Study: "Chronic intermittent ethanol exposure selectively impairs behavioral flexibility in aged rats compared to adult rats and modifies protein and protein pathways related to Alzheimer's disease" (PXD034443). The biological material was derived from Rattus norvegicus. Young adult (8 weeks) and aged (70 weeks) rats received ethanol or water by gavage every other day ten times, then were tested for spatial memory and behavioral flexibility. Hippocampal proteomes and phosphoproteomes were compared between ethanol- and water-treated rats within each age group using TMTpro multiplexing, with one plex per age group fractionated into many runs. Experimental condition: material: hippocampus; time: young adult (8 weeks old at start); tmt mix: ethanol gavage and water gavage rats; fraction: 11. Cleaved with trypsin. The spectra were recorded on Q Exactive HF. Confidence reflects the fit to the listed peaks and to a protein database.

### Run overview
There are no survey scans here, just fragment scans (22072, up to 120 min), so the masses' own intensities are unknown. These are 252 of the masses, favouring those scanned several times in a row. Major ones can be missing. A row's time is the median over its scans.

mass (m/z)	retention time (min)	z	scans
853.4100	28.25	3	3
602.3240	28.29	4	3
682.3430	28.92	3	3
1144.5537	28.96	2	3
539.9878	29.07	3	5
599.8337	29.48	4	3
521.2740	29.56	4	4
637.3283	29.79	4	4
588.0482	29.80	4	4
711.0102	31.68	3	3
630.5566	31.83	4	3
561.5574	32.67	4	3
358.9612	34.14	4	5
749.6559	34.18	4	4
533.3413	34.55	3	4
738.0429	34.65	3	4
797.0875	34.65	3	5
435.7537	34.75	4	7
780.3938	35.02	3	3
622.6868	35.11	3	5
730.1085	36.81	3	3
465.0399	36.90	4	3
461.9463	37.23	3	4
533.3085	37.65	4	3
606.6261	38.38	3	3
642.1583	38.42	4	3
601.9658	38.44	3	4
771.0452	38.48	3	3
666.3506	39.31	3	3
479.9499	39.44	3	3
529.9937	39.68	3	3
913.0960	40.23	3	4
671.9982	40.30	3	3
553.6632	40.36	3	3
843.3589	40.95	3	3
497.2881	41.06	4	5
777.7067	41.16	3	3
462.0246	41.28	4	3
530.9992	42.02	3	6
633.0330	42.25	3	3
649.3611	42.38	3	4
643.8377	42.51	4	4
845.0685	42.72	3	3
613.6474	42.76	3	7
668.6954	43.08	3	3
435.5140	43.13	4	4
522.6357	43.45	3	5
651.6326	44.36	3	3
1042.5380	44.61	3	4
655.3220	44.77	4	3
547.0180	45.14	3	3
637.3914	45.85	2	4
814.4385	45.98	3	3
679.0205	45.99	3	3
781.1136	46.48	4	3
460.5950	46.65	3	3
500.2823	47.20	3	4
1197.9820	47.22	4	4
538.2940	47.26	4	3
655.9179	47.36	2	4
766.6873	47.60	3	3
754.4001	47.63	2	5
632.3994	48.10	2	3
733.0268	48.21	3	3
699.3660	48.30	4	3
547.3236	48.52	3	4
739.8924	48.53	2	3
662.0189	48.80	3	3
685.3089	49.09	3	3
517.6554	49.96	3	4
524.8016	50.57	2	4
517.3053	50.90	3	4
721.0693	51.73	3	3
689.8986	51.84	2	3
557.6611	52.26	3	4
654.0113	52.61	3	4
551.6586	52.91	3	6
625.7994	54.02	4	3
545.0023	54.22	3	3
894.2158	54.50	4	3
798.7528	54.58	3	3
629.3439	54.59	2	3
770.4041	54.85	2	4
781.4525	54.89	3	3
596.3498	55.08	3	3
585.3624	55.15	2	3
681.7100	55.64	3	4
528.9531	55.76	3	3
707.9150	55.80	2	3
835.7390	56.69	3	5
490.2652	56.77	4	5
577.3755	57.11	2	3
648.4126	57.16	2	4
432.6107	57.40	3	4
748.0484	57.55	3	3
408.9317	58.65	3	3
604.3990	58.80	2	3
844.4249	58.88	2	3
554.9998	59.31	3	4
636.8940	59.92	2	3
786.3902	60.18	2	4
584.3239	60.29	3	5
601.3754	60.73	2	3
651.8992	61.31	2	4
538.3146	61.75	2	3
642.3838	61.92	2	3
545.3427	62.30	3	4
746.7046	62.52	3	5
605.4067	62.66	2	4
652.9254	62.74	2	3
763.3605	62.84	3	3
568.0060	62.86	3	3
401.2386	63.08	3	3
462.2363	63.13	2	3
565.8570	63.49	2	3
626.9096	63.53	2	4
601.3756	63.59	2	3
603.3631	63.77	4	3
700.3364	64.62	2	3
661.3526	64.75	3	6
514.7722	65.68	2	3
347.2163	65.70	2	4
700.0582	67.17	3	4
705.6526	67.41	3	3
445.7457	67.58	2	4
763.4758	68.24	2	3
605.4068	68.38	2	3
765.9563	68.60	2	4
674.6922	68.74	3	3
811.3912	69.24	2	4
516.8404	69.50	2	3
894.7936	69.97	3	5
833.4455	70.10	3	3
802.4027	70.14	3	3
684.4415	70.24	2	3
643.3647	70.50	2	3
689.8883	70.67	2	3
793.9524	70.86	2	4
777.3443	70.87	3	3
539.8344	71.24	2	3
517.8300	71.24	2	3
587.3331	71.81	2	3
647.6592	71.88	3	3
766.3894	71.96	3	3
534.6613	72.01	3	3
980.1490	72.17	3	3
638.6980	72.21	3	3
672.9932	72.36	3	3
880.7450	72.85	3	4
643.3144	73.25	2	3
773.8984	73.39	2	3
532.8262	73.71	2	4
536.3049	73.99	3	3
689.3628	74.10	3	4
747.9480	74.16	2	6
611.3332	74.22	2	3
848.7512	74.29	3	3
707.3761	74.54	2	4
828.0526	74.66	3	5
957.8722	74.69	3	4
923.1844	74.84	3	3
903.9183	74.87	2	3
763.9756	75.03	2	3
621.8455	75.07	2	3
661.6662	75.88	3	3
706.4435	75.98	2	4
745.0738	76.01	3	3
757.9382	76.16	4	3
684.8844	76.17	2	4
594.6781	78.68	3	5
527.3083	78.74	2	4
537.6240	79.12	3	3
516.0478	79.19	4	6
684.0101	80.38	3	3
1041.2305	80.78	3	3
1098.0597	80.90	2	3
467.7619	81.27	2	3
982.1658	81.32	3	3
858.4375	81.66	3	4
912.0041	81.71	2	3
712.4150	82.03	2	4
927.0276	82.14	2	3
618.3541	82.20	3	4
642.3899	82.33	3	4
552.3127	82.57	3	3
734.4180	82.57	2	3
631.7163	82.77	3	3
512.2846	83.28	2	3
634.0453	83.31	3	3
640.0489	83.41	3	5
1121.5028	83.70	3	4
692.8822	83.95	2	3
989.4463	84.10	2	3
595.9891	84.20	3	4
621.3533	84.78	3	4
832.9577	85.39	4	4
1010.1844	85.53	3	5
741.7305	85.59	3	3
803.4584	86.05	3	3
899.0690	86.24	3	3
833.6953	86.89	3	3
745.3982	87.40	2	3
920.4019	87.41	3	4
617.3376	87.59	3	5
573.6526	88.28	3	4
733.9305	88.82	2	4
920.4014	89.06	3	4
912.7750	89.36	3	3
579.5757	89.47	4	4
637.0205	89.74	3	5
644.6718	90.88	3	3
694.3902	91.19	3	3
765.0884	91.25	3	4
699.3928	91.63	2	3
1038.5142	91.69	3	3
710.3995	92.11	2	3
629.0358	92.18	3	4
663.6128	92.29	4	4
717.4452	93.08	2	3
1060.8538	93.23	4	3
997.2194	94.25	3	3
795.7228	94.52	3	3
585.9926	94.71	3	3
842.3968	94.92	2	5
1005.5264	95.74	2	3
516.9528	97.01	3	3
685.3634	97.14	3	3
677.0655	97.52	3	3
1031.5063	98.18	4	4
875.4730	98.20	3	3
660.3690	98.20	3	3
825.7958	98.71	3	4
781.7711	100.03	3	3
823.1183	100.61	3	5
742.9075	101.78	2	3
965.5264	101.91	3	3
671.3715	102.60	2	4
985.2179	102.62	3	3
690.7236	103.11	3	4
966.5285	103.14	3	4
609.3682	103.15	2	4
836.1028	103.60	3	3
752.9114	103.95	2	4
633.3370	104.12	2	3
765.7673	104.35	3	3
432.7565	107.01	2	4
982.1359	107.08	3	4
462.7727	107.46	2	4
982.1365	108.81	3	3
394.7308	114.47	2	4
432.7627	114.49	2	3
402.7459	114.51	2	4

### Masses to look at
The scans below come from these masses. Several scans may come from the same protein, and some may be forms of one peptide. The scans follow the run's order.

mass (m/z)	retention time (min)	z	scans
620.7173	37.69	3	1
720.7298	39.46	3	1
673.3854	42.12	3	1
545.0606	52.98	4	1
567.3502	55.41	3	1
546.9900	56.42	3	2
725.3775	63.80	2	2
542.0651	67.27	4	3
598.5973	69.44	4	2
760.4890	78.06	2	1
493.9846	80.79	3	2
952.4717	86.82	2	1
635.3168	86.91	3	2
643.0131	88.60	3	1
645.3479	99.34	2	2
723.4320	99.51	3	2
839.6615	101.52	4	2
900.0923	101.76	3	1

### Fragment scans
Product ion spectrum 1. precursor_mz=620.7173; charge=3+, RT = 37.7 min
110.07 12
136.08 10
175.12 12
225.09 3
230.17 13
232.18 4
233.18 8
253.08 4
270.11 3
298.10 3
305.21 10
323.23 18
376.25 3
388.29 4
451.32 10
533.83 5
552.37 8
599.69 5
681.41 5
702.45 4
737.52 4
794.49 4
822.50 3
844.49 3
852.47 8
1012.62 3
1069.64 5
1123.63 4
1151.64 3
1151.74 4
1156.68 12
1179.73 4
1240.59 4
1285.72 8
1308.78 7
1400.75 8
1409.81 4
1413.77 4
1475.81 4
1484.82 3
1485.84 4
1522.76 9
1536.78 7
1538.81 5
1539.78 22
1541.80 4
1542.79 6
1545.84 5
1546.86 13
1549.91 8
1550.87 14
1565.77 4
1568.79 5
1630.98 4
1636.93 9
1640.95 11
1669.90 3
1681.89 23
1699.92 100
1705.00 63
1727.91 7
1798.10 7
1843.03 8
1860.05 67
Annotation: y1 = 451.32, y2 = 552.37, y3 = 681.41, y4 = 794.49, y8 = 1123.63, b1 = 737.52, b5^2 = 533.83, b6 = 1179.73, b7 = 1308.78, b8 = 1409.81, a6 = 1151.74, intact tag = 305.21
Possible peptides: {"[TMTpro]-K[TMTpro]ASGNLETK[TMTpro]": 0.75, "something unlisted": 0.25}

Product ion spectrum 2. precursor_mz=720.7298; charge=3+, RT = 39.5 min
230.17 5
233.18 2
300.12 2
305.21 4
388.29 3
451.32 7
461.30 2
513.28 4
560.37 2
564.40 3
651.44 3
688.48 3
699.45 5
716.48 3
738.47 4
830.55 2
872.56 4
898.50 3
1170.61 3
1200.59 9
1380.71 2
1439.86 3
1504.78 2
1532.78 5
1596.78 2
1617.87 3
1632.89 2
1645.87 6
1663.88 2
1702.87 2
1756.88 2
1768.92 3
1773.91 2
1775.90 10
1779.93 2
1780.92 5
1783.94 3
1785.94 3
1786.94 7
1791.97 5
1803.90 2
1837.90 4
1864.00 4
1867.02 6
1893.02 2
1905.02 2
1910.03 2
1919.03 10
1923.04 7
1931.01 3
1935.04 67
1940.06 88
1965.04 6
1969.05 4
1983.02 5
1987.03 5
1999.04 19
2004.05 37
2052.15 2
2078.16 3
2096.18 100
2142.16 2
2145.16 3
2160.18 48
Annotation: y1 = 451.32, y2 = 564.40, y3 = 651.44, y4 = 738.47, y5 = 898.50, b2 = 461.30, b3 = 560.37, b4 = 716.48, b12 = 1596.78, y10-CH4SO = 1380.71, y13-H2O = 1780.92, b4-NH3 = 699.45, b12-CH4SO = 1532.78, b13-CH4SO = 1645.87, a4 = 688.48, precursor = 2160.18, intact tag = 305.21
Possible peptides: {"[TMTpro]-GVVRPSM[Oxidation]SQC[Carbamidomethyl]SSLK[TMTpro]": 0.90}

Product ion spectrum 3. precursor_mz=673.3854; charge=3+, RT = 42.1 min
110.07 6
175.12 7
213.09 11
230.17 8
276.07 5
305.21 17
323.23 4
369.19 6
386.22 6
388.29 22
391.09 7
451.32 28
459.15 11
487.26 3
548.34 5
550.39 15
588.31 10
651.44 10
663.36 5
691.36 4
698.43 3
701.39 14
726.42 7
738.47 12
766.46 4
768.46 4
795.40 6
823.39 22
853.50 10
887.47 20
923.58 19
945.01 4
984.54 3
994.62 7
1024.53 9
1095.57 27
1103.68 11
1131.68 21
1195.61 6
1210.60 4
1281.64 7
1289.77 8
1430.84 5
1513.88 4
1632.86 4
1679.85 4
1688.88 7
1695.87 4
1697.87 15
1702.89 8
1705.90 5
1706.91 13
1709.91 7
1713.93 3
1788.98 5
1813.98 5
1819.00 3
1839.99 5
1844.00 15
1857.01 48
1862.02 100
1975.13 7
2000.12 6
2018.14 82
Annotation: y1 = 175.12, y3 = 386.22, y4 = 487.26, y5 = 588.31, y6 = 701.39, y7 = 887.47, y8 = 1024.53, y9 = 1095.57, y10 = 1210.60, y11 = 1281.64, b3 = 923.58, b4 = 994.62, b5 = 1131.68, b7 = 1430.84, b8^2 = 766.46, y3-NH3 = 369.19, b8-H2O = 1513.88, a5 = 1103.68, precursor = 2018.14, imm. H = 110.07, intact tag = 305.21
Possible peptides: {"[TMTpro]-K[TMTpro]ADAHWITTPNR": 0.99}

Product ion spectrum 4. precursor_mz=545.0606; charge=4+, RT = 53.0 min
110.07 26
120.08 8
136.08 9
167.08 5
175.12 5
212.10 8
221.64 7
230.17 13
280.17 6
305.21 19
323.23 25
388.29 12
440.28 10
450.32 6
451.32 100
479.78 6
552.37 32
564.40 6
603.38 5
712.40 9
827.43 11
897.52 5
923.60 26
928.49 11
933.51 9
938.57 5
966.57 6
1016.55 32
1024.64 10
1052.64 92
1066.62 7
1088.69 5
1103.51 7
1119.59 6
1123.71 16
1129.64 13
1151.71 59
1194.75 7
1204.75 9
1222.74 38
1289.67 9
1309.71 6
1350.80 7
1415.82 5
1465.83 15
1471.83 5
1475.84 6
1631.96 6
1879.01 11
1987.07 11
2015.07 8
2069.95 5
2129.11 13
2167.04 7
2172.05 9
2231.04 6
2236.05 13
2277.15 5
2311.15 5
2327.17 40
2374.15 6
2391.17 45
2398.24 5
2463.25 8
Annotation: y1 = 451.32, y2 = 552.37, y3 = 712.40, y4 = 827.43, b2 = 923.60, b3 = 1052.64, b4 = 1151.71, b5 = 1222.74, b6 = 1350.80, b7 = 1465.83, a3 = 1024.64, a4 = 1123.71, a5 = 1194.75, intact tag = 305.21
Possible peptides: {"[TMTpro]-WK[TMTpro]EVAQDC[Carbamidomethyl]TK[TMTpro]": 0.99}

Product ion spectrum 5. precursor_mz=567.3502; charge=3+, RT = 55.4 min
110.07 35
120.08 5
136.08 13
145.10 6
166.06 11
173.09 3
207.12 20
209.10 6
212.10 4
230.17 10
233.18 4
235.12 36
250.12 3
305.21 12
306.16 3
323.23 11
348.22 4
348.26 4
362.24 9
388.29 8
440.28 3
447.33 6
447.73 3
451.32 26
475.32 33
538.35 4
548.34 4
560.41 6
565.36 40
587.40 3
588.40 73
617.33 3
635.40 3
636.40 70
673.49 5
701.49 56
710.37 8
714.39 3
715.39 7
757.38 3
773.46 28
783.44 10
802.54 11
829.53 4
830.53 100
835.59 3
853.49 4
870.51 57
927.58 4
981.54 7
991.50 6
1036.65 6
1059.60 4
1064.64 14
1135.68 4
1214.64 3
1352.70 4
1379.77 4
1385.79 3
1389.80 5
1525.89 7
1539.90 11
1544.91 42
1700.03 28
Annotation: y1 = 451.32, y2 = 565.36, y3 = 636.40, y4 = 773.46, y5 = 870.51, b1 = 362.24, b2 = 475.32, b3 = 588.40, b4 = 701.49, b5 = 830.53, b6 = 927.58, b7 = 1064.64, b8 = 1135.68, y2-NH3 = 548.34, y5-NH3 = 853.49, y6-H2O = 981.54, a2 = 447.33, a3 = 560.41, a4 = 673.49, a5 = 802.54, a7 = 1036.65, precursor = 1700.03, PH-CO internal = 207.12, HA internal = 209.10, PH internal = 235.12, PHA internal = 306.16, imm. H = 110.07, intact tag = 305.21
Possible peptides: {"[TMTpro]-GLLLEPHANK[TMTpro]": 0.99}

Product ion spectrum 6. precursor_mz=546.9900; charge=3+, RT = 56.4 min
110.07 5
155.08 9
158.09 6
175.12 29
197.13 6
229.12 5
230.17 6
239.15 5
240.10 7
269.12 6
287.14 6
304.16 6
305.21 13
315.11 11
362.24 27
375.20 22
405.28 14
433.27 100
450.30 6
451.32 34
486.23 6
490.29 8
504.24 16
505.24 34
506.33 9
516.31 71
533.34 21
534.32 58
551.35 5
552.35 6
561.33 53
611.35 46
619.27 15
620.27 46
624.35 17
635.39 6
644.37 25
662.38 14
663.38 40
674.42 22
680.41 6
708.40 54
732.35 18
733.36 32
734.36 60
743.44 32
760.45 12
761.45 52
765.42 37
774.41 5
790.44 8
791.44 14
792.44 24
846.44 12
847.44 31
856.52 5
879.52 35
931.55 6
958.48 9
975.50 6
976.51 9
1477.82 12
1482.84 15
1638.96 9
Annotation: y1 = 451.32, y2 = 611.35, y3 = 708.40, y4 = 765.42, b1 = 433.27, b2 = 561.33, b3 = 674.42, b4 = 761.45, b6 = 931.55, b4-H2O = 743.44, b5-H2O = 856.52, a1 = 405.28, a2 = 533.34, GPC[Carbamidomethyl] internal = 315.11, intact tag = 305.21
Possible peptides: {"[TMTpro]-QQLSIGPC[Carbamidomethyl]K[TMTpro]": 0.99}
Further peaks fit a co-eluting peptide: [TMTpro]-GATQQILDEAER, 3+, precursor 545.63. Ions: y1 = 175.12, y2 = 304.16, y3 = 375.20, y4 = 504.24, b3 = 534.32, y5 = 619.27, b4 = 662.38, y6 = 732.35, b5 = 790.44

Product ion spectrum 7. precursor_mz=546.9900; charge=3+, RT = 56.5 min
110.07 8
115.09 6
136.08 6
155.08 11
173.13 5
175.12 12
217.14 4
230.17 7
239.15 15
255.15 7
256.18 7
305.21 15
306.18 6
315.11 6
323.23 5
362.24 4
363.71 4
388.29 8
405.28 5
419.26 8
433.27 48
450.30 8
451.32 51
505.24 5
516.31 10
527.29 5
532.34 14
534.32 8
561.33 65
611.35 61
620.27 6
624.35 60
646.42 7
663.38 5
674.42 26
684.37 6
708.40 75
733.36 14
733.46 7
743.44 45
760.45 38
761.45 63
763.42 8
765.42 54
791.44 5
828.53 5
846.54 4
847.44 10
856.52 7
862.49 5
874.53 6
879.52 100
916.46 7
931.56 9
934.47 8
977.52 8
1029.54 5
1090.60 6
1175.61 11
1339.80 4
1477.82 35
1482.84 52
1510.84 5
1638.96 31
Same precursor as scan 6 and at about the same time. Shared peaks include scan 6's b2, b3, b4, b6, y1, y2, y3 and y4.
Annotation: y1 = 451.32, y2 = 611.35, y2^2 = 306.18, y3 = 708.40, y4 = 765.42, b1 = 433.27, b2 = 561.33, b3 = 674.42, b4 = 761.45, b5 = 874.53, b6 = 931.56, b4-H2O = 743.44, b5-H2O = 856.52, a1 = 405.28, a3 = 646.42, a4 = 733.46, a5 = 846.54, precursor = 1638.96, GP internal = 155.08, GPC[Carbamidomethyl] internal = 315.11, intact tag = 305.21
Possible peptides: {"[TMTpro]-QQLSIGPC[Carbamidomethyl]K[TMTpro]": 0.99}

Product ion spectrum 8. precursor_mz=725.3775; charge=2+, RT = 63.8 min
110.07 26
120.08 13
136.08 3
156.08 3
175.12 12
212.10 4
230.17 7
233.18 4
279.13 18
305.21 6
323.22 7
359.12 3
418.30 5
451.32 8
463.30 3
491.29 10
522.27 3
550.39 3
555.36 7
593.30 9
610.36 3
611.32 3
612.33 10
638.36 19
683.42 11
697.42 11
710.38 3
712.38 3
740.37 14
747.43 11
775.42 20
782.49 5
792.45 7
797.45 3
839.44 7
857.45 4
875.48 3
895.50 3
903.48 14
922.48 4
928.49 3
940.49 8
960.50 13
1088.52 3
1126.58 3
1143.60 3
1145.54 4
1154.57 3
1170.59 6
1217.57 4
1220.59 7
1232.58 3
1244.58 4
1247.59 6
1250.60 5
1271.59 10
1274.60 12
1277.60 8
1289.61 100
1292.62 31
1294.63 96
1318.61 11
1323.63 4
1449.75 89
Annotation: y1 = 175.12, y5 = 611.32, y6 = 710.38, y7 = 857.45, y8 = 928.49, y9 = 1088.52, b2 = 522.27, b3 = 593.30, b4 = 740.37, b5 = 839.44, b6 = 940.49, b6-H2O = 922.48, a4 = 712.38, precursor = 1449.75, imm. F = 120.08, intact tag = 305.21
Possible peptides: {"[TMTpro]-GC[Carbamidomethyl]AFVTFSTR": 0.90}

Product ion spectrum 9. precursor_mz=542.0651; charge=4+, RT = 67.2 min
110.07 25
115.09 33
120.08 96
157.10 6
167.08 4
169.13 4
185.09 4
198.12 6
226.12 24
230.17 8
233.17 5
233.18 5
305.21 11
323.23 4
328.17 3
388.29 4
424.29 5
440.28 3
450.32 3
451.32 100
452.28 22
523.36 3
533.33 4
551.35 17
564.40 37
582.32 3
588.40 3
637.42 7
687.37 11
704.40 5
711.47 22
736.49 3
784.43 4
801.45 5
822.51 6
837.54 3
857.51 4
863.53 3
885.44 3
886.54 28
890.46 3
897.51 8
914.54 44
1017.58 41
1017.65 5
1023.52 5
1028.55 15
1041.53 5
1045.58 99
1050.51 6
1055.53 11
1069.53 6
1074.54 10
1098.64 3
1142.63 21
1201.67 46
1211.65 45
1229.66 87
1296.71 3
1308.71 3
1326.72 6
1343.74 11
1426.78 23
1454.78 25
Annotation: y1 = 451.32, y2 = 564.40, y3 = 711.47, b3 = 704.40, b4 = 801.45, b5 = 914.54, b6 = 1045.58, b7 = 1142.63, b8 = 1229.66, b9 = 1326.72, b10 = 1454.78, y4-NH3 = 822.51, b3-NH3 = 687.37, b4-NH3 = 784.43, b5-NH3 = 897.51, b6-NH3 = 1028.55, b8-H2O = 1211.65, b9-H2O = 1308.71, a5 = 886.54, a6 = 1017.58, a8 = 1201.67, a10 = 1426.78, PS-CO internal = 157.10, PS-H2O internal = 167.08, PS internal = 185.09, PQ-CO internal = 198.12, PQ internal = 226.12, imm. F = 120.08, intact tag = 305.21
Possible peptides: {"[TMTpro]-NREPLMPSPQFIK[TMTpro]": 0.99}

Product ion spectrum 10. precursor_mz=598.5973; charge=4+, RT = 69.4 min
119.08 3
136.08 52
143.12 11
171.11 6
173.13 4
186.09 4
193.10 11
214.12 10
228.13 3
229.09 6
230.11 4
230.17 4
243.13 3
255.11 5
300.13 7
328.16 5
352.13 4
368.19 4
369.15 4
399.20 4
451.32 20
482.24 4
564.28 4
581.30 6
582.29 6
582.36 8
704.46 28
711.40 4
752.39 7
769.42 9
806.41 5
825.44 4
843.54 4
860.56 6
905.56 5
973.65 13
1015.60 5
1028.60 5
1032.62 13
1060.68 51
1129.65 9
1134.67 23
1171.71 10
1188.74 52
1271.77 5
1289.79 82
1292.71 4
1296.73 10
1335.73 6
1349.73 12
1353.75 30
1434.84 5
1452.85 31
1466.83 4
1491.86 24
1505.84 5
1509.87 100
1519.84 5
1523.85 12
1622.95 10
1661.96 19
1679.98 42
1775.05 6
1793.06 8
Annotation: y1 = 451.32, y4 = 704.46, y5 = 860.56, y6 = 973.65, y7 = 1060.68, y8 = 1188.74, y9 = 1289.79, y10 = 1452.85, y11 = 1509.87, y12 = 1622.95, y13 = 1679.98, y14 = 1793.06, y17^2 = 1032.62, b2 = 214.12, b3 = 328.16, b4 = 399.20, b8 = 769.42, y5-NH3 = 843.54, y8-NH3 = 1171.71, y9-H2O = 1271.77, y10-H2O = 1434.84, y11-H2O = 1491.86, y13-H2O = 1661.96, y14-H2O = 1775.05, b6-H2O = 581.30, b6-NH3 = 582.29, b8-NH3 = 752.39, IG-CO internal = 143.12, IG internal = 171.11, NA internal = 186.09, GLG internal = 228.13, NN internal = 229.09, TQ internal = 230.11, NNA internal = 300.13, imm. Y = 136.08
Possible peptides: {"VNNASLIGLGYTQSLRPGVK[TMTpro]": 0.99}

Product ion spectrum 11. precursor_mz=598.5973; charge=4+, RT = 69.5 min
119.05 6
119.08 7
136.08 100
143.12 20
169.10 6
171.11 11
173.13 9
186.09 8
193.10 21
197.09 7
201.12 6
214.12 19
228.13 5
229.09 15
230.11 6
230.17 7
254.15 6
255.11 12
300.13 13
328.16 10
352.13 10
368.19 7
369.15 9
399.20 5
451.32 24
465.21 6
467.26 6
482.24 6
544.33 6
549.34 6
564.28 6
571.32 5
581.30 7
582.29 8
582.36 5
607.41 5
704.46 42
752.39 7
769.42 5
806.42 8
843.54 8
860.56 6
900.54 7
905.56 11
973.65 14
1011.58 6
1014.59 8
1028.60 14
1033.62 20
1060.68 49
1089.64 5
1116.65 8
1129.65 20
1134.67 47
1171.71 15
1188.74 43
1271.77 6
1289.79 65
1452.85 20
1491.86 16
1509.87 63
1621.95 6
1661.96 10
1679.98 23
Same precursor as scan 10 and at about the same time. The peaks in common include scan 10's y5, y6, y7, y8, y9, y10, y11 and y13.
Annotation: y1 = 451.32, y3 = 607.41, y4 = 704.46, y5 = 860.56, y6 = 973.65, y7 = 1060.68, y8 = 1188.74, y9 = 1289.79, y10 = 1452.85, y11 = 1509.87, y13 = 1679.98, y18^2 = 1089.64, b2 = 214.12, b3 = 328.16, b4 = 399.20, b8 = 769.42, y5-NH3 = 843.54, y8-NH3 = 1171.71, y9-H2O = 1271.77, y11-H2O = 1491.86, y13-H2O = 1661.96, b2-NH3 = 197.09, b6-H2O = 581.30, b6-NH3 = 582.29, b8-NH3 = 752.39, IG-CO internal = 143.12, IG internal = 171.11, SL-CO internal = 173.13, NA internal = 186.09, SL internal = 201.12, GLG internal = 228.13, NN internal = 229.09, TQ internal = 230.11, PGV internal = 254.15, NNA internal = 300.13, imm. Y = 136.08
Possible peptides: {"VNNASLIGLGYTQSLRPGVK[TMTpro]": 0.99}

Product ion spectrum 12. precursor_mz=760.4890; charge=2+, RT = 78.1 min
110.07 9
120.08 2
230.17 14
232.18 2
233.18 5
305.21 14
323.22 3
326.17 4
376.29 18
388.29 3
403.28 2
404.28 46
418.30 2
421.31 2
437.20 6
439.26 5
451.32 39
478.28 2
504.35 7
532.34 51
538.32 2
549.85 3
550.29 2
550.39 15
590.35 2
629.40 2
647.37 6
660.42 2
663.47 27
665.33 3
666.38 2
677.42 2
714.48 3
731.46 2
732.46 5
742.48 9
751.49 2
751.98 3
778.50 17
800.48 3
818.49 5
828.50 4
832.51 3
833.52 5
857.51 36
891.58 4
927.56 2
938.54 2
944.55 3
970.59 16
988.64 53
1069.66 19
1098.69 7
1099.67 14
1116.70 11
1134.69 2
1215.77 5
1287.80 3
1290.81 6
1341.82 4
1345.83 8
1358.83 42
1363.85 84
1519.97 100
Annotation: y1 = 451.32, y2 = 550.39, y3 = 663.47, y4 = 778.50, y5 = 891.58, y6 = 988.64, y7 = 1116.70, b1 = 404.28, b2 = 532.34, b3 = 629.40, b4 = 742.48, b5 = 857.51, b6 = 970.59, b7 = 1069.66, y7-H2O = 1098.69, y7-NH3 = 1099.67, y7-H2O^2 = 549.85, a1 = 376.29, a2 = 504.35, a4 = 714.48, precursor-H2O^2 = 751.49, precursor-NH3^2 = 751.98, precursor = 1519.97, PLD internal = 326.17, PLDL internal = 439.26, PLDLV internal = 538.32, intact tag = 305.21
Possible peptides: {"[TMTpro]-VQPLDLVK[TMTpro]": 0.99}

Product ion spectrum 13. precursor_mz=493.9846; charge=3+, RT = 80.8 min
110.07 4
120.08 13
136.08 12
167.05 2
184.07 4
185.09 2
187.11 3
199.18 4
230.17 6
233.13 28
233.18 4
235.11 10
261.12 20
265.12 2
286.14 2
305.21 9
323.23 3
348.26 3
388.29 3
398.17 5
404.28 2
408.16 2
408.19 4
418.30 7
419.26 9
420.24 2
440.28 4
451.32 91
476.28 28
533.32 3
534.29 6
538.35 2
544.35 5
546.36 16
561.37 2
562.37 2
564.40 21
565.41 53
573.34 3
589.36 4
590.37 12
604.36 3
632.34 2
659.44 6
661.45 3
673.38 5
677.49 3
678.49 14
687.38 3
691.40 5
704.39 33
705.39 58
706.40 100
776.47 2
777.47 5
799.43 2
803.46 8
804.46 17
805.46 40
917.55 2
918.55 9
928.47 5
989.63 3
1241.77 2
Annotation: y1 = 451.32, y2 = 564.40, y3 = 677.49, b1 = 419.26, b2 = 476.28, b3 = 589.36, b4 = 704.39, b5 = 803.46, a3 = 561.37, GLD internal = 286.14, intact tag = 305.21
Possible peptides: {"[TMTpro]-NGLDVLLK[TMTpro]": 0.99}

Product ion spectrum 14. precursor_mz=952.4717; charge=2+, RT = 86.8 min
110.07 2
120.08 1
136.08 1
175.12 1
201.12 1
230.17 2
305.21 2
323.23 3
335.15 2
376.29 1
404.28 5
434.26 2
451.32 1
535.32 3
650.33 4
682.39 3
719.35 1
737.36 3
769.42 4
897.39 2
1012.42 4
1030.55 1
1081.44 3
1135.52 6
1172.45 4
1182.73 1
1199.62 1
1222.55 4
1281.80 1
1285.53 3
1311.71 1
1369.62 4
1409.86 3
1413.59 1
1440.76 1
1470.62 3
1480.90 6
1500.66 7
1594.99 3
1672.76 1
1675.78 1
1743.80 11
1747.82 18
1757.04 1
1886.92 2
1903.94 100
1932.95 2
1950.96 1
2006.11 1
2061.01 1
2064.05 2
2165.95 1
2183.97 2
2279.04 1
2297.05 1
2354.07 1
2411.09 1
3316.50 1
Annotation: y1 = 175.12, y2 = 335.15, y9 = 1135.52, y10 = 1222.55, y11 = 1369.62, y12 = 1500.66, b1 = 404.28, b2 = 535.32, b3 = 682.39, b4 = 769.42, b9 = 1311.71, b10 = 1440.76, a1 = 376.29, precursor = 1903.94, imm. F = 120.08, intact tag = 305.21
Possible peptides: {"[TMTpro]-VMFSPFGQIEEC[Carbamidomethyl]R": 0.99}

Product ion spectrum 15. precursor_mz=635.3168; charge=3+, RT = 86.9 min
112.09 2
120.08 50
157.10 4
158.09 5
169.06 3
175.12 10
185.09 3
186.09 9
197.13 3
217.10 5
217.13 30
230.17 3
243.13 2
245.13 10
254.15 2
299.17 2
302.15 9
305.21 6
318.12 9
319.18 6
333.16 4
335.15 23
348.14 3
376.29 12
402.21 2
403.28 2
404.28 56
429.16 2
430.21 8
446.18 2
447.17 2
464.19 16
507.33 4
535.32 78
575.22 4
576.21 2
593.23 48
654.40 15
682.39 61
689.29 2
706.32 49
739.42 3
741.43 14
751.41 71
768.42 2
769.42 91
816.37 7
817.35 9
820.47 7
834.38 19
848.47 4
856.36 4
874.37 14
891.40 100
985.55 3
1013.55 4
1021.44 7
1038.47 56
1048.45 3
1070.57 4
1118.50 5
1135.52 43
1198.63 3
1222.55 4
Same neutral mass as scan 14, at another charge and at about the same time. Recurring here: scan 14's b1, b2, b3, b4, y1, y2, y9 and y10.
Annotation: y1 = 175.12, y2 = 335.15, y3 = 464.19, y4 = 593.23, y5 = 706.32, y6 = 834.38, y7 = 891.40, y8 = 1038.47, y9 = 1135.52, y10 = 1222.55, b1 = 404.28, b2 = 535.32, b3 = 682.39, b4 = 769.42, b6 = 1013.55, b7 = 1070.57, b8 = 1198.63, y1-NH3 = 158.09, y2-NH3 = 318.12, y3-H2O = 446.18, y3-NH3 = 447.17, y4-H2O = 575.22, y4-NH3 = 576.21, y5-NH3 = 689.29, y6-H2O = 816.37, y6-NH3 = 817.35, y7-NH3 = 874.37, y8-NH3 = 1021.44, y9-NH3 = 1118.50, b4-H2O = 751.41, b5-H2O = 848.47, a1 = 376.29, a2 = 507.33, a3 = 654.40, a4 = 741.43, a6 = 985.55, SP-CO internal = 157.10, SP internal = 185.09, GQ internal = 186.09, PF-CO internal = 217.13, IE internal = 243.13, PF internal = 245.13, GQI internal = 299.17, PFG internal = 302.15, FGQ internal = 333.16, PFGQ internal = 430.21, imm. R-NH3 = 112.09, imm. F = 120.08, intact tag = 305.21
Possible peptides: {"[TMTpro]-VMFSPFGQIEEC[Carbamidomethyl]R": 0.99}

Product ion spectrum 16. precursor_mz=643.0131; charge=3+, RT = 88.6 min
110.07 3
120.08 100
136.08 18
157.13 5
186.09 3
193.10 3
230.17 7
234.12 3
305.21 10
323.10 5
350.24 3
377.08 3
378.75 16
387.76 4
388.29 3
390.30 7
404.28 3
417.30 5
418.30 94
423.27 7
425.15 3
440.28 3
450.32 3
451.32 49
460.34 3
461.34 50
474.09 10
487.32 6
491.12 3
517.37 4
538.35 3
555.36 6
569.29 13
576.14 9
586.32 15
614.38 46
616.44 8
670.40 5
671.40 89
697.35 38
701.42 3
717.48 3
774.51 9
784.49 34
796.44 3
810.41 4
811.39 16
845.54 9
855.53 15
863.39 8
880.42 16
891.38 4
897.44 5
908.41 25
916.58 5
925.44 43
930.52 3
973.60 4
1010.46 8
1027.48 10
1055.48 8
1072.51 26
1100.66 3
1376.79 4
Annotation: y1 = 451.32, y2 = 614.38, y3 = 671.40, y4 = 784.49, y5 = 855.53, b1 = 418.30, b2 = 569.29, b3 = 697.35, b4 = 811.39, b5 = 925.44, b6 = 1072.51, b5-NH3 = 908.41, b6-NH3 = 1055.48, a1 = 390.30, a5 = 897.44, imm. F = 120.08, imm. Y = 136.08, intact tag = 305.21
Possible peptides: {"[TMTpro]-LC[Trioxidation]QNNFALGYK[TMTpro]": 0.90}

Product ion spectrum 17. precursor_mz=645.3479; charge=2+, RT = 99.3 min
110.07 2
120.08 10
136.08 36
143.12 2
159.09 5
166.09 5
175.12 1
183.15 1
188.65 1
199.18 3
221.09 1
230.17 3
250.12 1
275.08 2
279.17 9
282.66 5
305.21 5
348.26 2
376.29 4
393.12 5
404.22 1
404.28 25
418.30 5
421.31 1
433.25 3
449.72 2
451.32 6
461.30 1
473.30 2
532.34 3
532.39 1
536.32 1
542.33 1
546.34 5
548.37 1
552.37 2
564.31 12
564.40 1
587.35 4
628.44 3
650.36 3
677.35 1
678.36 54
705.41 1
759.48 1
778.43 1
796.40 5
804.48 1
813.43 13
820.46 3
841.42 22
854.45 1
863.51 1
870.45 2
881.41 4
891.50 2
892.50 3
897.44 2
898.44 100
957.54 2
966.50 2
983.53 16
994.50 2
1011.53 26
Annotation: y1 = 166.09, y2 = 279.17, b1 = 404.28, b2 = 564.31, b3 = 678.36, b4 = 841.42, b5 = 898.44, b6 = 1011.53, b5-NH3 = 881.41, b6-NH3 = 994.50, a1 = 376.29, a2 = 536.32, a3 = 650.36, a4 = 813.43, a5 = 870.45, a6 = 983.53, YG internal = 221.09, C[Carbamidomethyl]N internal = 275.08, imm. F = 120.08, imm. Y = 136.08, intact tag = 305.21
Possible peptides: {"[TMTpro]-VC[Carbamidomethyl]NYGLIF": 0.99}

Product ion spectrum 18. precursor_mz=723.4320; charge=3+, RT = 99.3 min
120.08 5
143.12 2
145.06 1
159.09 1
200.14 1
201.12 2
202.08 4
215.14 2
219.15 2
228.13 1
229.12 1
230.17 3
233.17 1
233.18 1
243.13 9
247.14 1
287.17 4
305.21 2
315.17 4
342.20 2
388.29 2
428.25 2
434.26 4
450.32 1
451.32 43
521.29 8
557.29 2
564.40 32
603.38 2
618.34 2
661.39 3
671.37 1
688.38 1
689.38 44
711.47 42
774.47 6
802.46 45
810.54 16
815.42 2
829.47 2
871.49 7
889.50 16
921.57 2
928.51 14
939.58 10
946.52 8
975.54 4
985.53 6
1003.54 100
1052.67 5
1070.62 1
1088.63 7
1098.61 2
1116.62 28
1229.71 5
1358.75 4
Annotation: y1 = 451.32, y2 = 564.40, y3 = 711.47, y4 = 810.54, y5 = 939.58, y6 = 1052.67, b1 = 434.26, b2 = 521.29, b3 = 618.34, b4 = 689.38, b5 = 802.46, b6 = 889.50, b7 = 946.52, b8 = 1003.54, b9 = 1116.62, b10 = 1229.71, b11 = 1358.75, y5-H2O = 921.57, y8-NH3^2 = 603.38, b4-H2O = 671.37, b6-H2O = 871.49, b7-H2O = 928.51, b8-H2O = 985.53, b9-H2O = 1098.61, a4 = 661.39, a5 = 774.47, a8 = 975.54, a9 = 1088.63, SG internal = 145.06, IS internal = 201.12, SGG internal = 202.08, LE-CO internal = 215.14, VF-CO internal = 219.15, GGI internal = 228.13, EV internal = 229.12, LE internal = 243.13, VF internal = 247.14, ISGG internal = 315.17, LEV internal = 342.20, imm. F = 120.08, intact tag = 305.21
Possible peptides: {"[TMTpro]-ESPAISGGILEVFIK[TMTpro]": 0.99}

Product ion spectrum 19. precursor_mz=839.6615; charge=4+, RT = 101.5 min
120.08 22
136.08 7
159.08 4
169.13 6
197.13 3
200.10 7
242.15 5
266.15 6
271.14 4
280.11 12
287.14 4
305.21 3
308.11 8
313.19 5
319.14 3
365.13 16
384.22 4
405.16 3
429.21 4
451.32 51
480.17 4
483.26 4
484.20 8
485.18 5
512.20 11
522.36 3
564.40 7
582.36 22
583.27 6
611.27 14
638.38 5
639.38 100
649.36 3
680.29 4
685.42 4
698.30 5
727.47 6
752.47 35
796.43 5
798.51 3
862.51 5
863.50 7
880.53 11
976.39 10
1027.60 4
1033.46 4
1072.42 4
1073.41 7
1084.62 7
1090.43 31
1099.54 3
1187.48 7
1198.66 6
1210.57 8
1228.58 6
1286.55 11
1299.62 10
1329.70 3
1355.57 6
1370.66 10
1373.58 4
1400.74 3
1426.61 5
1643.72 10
Annotation: y1 = 451.32, y2 = 582.36, y3 = 639.38, y4 = 752.47, y5 = 880.53, y6 = 1027.60, y7 = 1084.62, y8 = 1198.66, y9 = 1329.70, y10 = 1400.74, b2 = 308.11, b3 = 365.13, b4 = 512.20, b5 = 611.27, b6 = 698.30, b8 = 976.39, b9 = 1090.43, b10 = 1187.48, b11 = 1286.55, b12 = 1373.58, b15 = 1643.72, y5-NH3 = 863.50, b6-H2O = 680.29, b9-H2O = 1072.42, b9-NH3 = 1073.41, b12-H2O = 1355.57, b13-H2O = 1426.61, a2 = 280.11, a4 = 484.20, a5 = 583.27, SA internal = 159.08, PV-CO internal = 169.13, PV internal = 197.13, AQ internal = 200.10, IQ internal = 242.15, AQA internal = 271.14, SAQ internal = 287.14, AIQ internal = 313.19, NGF internal = 319.14, QAAI internal = 384.22, SYDN internal = 480.17, PVSAQ internal = 483.26, imm. F = 120.08, imm. Y = 136.08, intact tag = 305.21
Possible peptides: {"C[Carbamidomethyl]FGFVSYDNPVSAQAAIQAMNGFQIGMK[TMTpro]": 0.99}

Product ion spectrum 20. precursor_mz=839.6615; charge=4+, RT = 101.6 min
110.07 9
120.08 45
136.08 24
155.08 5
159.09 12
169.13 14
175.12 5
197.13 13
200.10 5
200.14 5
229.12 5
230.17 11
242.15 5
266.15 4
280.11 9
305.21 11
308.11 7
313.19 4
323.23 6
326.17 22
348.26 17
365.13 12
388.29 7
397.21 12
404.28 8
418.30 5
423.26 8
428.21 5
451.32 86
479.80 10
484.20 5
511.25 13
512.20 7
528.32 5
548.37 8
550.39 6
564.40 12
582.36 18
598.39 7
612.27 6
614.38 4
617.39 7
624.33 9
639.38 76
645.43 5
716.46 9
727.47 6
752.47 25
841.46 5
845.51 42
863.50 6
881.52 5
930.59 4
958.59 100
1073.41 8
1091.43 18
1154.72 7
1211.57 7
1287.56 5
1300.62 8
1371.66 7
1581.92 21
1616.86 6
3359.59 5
The same precursor as scan 19 and at about the same time. Recurring here: scan 19's b2, b3, b4, y1, y2, y3 and y4.
Annotation: y1 = 451.32, y2 = 582.36, y3 = 639.38, y4 = 752.47, b2 = 308.11, b3 = 365.13, b4 = 512.20, y5-NH3 = 863.50, a2 = 280.11, a4 = 484.20, AIQ internal = 313.19, imm. F = 120.08, imm. Y = 136.08, intact tag = 305.21
Possible peptides: {"C[Carbamidomethyl]FGFVSYDNPVSAQAAIQAMNGFQIGMK[TMTpro]": 0.90}

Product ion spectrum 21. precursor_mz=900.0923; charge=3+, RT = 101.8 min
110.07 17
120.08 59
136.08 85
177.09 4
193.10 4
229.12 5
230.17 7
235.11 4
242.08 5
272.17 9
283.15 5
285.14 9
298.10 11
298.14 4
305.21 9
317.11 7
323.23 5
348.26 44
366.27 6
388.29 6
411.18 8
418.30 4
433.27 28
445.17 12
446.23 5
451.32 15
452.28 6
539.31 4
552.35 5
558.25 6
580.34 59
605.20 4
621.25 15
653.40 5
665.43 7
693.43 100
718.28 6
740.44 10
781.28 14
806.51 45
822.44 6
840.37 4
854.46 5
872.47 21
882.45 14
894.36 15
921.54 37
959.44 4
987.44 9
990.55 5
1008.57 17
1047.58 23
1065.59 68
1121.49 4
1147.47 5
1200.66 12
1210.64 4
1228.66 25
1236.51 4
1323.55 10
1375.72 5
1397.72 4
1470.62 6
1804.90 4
Annotation: y2 = 177.09, y5 = 621.25, y6 = 781.28, y7 = 894.36, y9 = 1121.49, y10 = 1236.51, y11 = 1323.55, y12 = 1470.62, b1 = 433.27, b2 = 580.34, b3 = 693.43, b4 = 806.51, b5 = 921.54, b6 = 1008.57, b7 = 1065.59, b8 = 1228.66, b9 = 1375.72, b13 = 1804.90, b6-H2O = 990.55, b7-H2O = 1047.58, b8-H2O = 1210.64, a2 = 552.35, a3 = 665.43, a8 = 1200.66, LD internal = 229.12, FS internal = 235.11, HF internal = 285.14, C[Carbamidomethyl]H internal = 298.10, SDN internal = 317.11, LC[Carbamidomethyl]H internal = 411.18, C[Carbamidomethyl]HF internal = 445.17, LC[Carbamidomethyl]HF internal = 558.25, C[Carbamidomethyl]HFC[Carbamidomethyl] internal = 605.20, imm. H = 110.07, imm. F = 120.08, imm. Y = 136.08, intact tag = 305.21
Possible peptides: {"[TMTpro]-QFLLDSGYFSDNILC[Carbamidomethyl]HFC[Carbamidomethyl]AS": 0.99}

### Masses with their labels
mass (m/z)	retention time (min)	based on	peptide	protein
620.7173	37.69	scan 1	[TMTpro]-K[TMTpro]ASGNLETK[TMTpro] (uncertain)	Vdac3, if the peptide is right
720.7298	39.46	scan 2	[TMTpro]-GVVRPSM[Oxidation]SQC[Carbamidomethyl]SSLK[TMTpro]	Iqsec1
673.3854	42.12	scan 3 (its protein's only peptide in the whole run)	[TMTpro]-K[TMTpro]ADAHWITTPNR	Gabrg2 (rests on one peptide)
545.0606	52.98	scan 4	[TMTpro]-WK[TMTpro]EVAQDC[Carbamidomethyl]TK[TMTpro]	Tomm70
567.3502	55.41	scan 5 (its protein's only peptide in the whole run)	[TMTpro]-GLLLEPHANK[TMTpro]	Abca3 (rests on one peptide)
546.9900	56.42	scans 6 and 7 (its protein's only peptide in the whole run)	[TMTpro]-QQLSIGPC[Carbamidomethyl]K[TMTpro]	Agap1 (rests on one peptide)
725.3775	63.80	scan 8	[TMTpro]-GC[Carbamidomethyl]AFVTFSTR	Celf2
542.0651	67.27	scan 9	[TMTpro]-NREPLMPSPQFIK[TMTpro]	Tomm70
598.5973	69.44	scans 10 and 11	VNNASLIGLGYTQSLRPGVK[TMTpro]	Vdac3
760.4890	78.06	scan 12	[TMTpro]-VQPLDLVK[TMTpro]	Slc25a11
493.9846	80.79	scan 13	[TMTpro]-NGLDVLLK[TMTpro]	Slc25a11
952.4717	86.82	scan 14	[TMTpro]-VMFSPFGQIEEC[Carbamidomethyl]R	Celf2
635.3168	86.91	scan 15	[TMTpro]-VMFSPFGQIEEC[Carbamidomethyl]R	Celf2
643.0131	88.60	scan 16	[TMTpro]-LC[Trioxidation]QNNFALGYK[TMTpro]	Vdac3
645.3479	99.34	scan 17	[TMTpro]-VC[Carbamidomethyl]NYGLIF	Vdac3
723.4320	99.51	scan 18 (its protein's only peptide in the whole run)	[TMTpro]-ESPAISGGILEVFIK[TMTpro]	Sytl5 (rests on one peptide)
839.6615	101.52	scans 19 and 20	C[Carbamidomethyl]FGFVSYDNPVSAQAAIQAMNGFQIGMK[TMTpro]	Celf2
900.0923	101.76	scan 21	[TMTpro]-QFLLDSGYFSDNILC[Carbamidomethyl]HFC[Carbamidomethyl]AS	Slc25a11

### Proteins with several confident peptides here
- Scans 4 and 9: 2 peptides of Mitochondrial import receptor subunit TOM70 (Tomm70, Q75Q39). These scans cover residues 171-180 and 248-260 of its 610 residues.
- Scans 8, 14, 15, 19 and 20: 3 peptides of CUGBP Elav-like family member 2 (Celf2, Q792H5). These scans cover residues 150-162, 173-182 and 465-492 of its 508 residues.
- Scans 10, 11, 16 and 17: 3 peptides of Non-selective voltage-gated ion channel VDAC3 (Vdac3, Q9R1Z0). These scans cover residues 64-71, 164-174 and 237-256 of its 283 residues. Scan 1 may belong here too.
- Scans 12, 13 and 21: 3 peptides of Mitochondrial 2-oxoglutarate/malate carrier protein (Slc25a11, A6HG73). These scans cover residues 39-46, 207-226 and 261-268 of its 314 residues.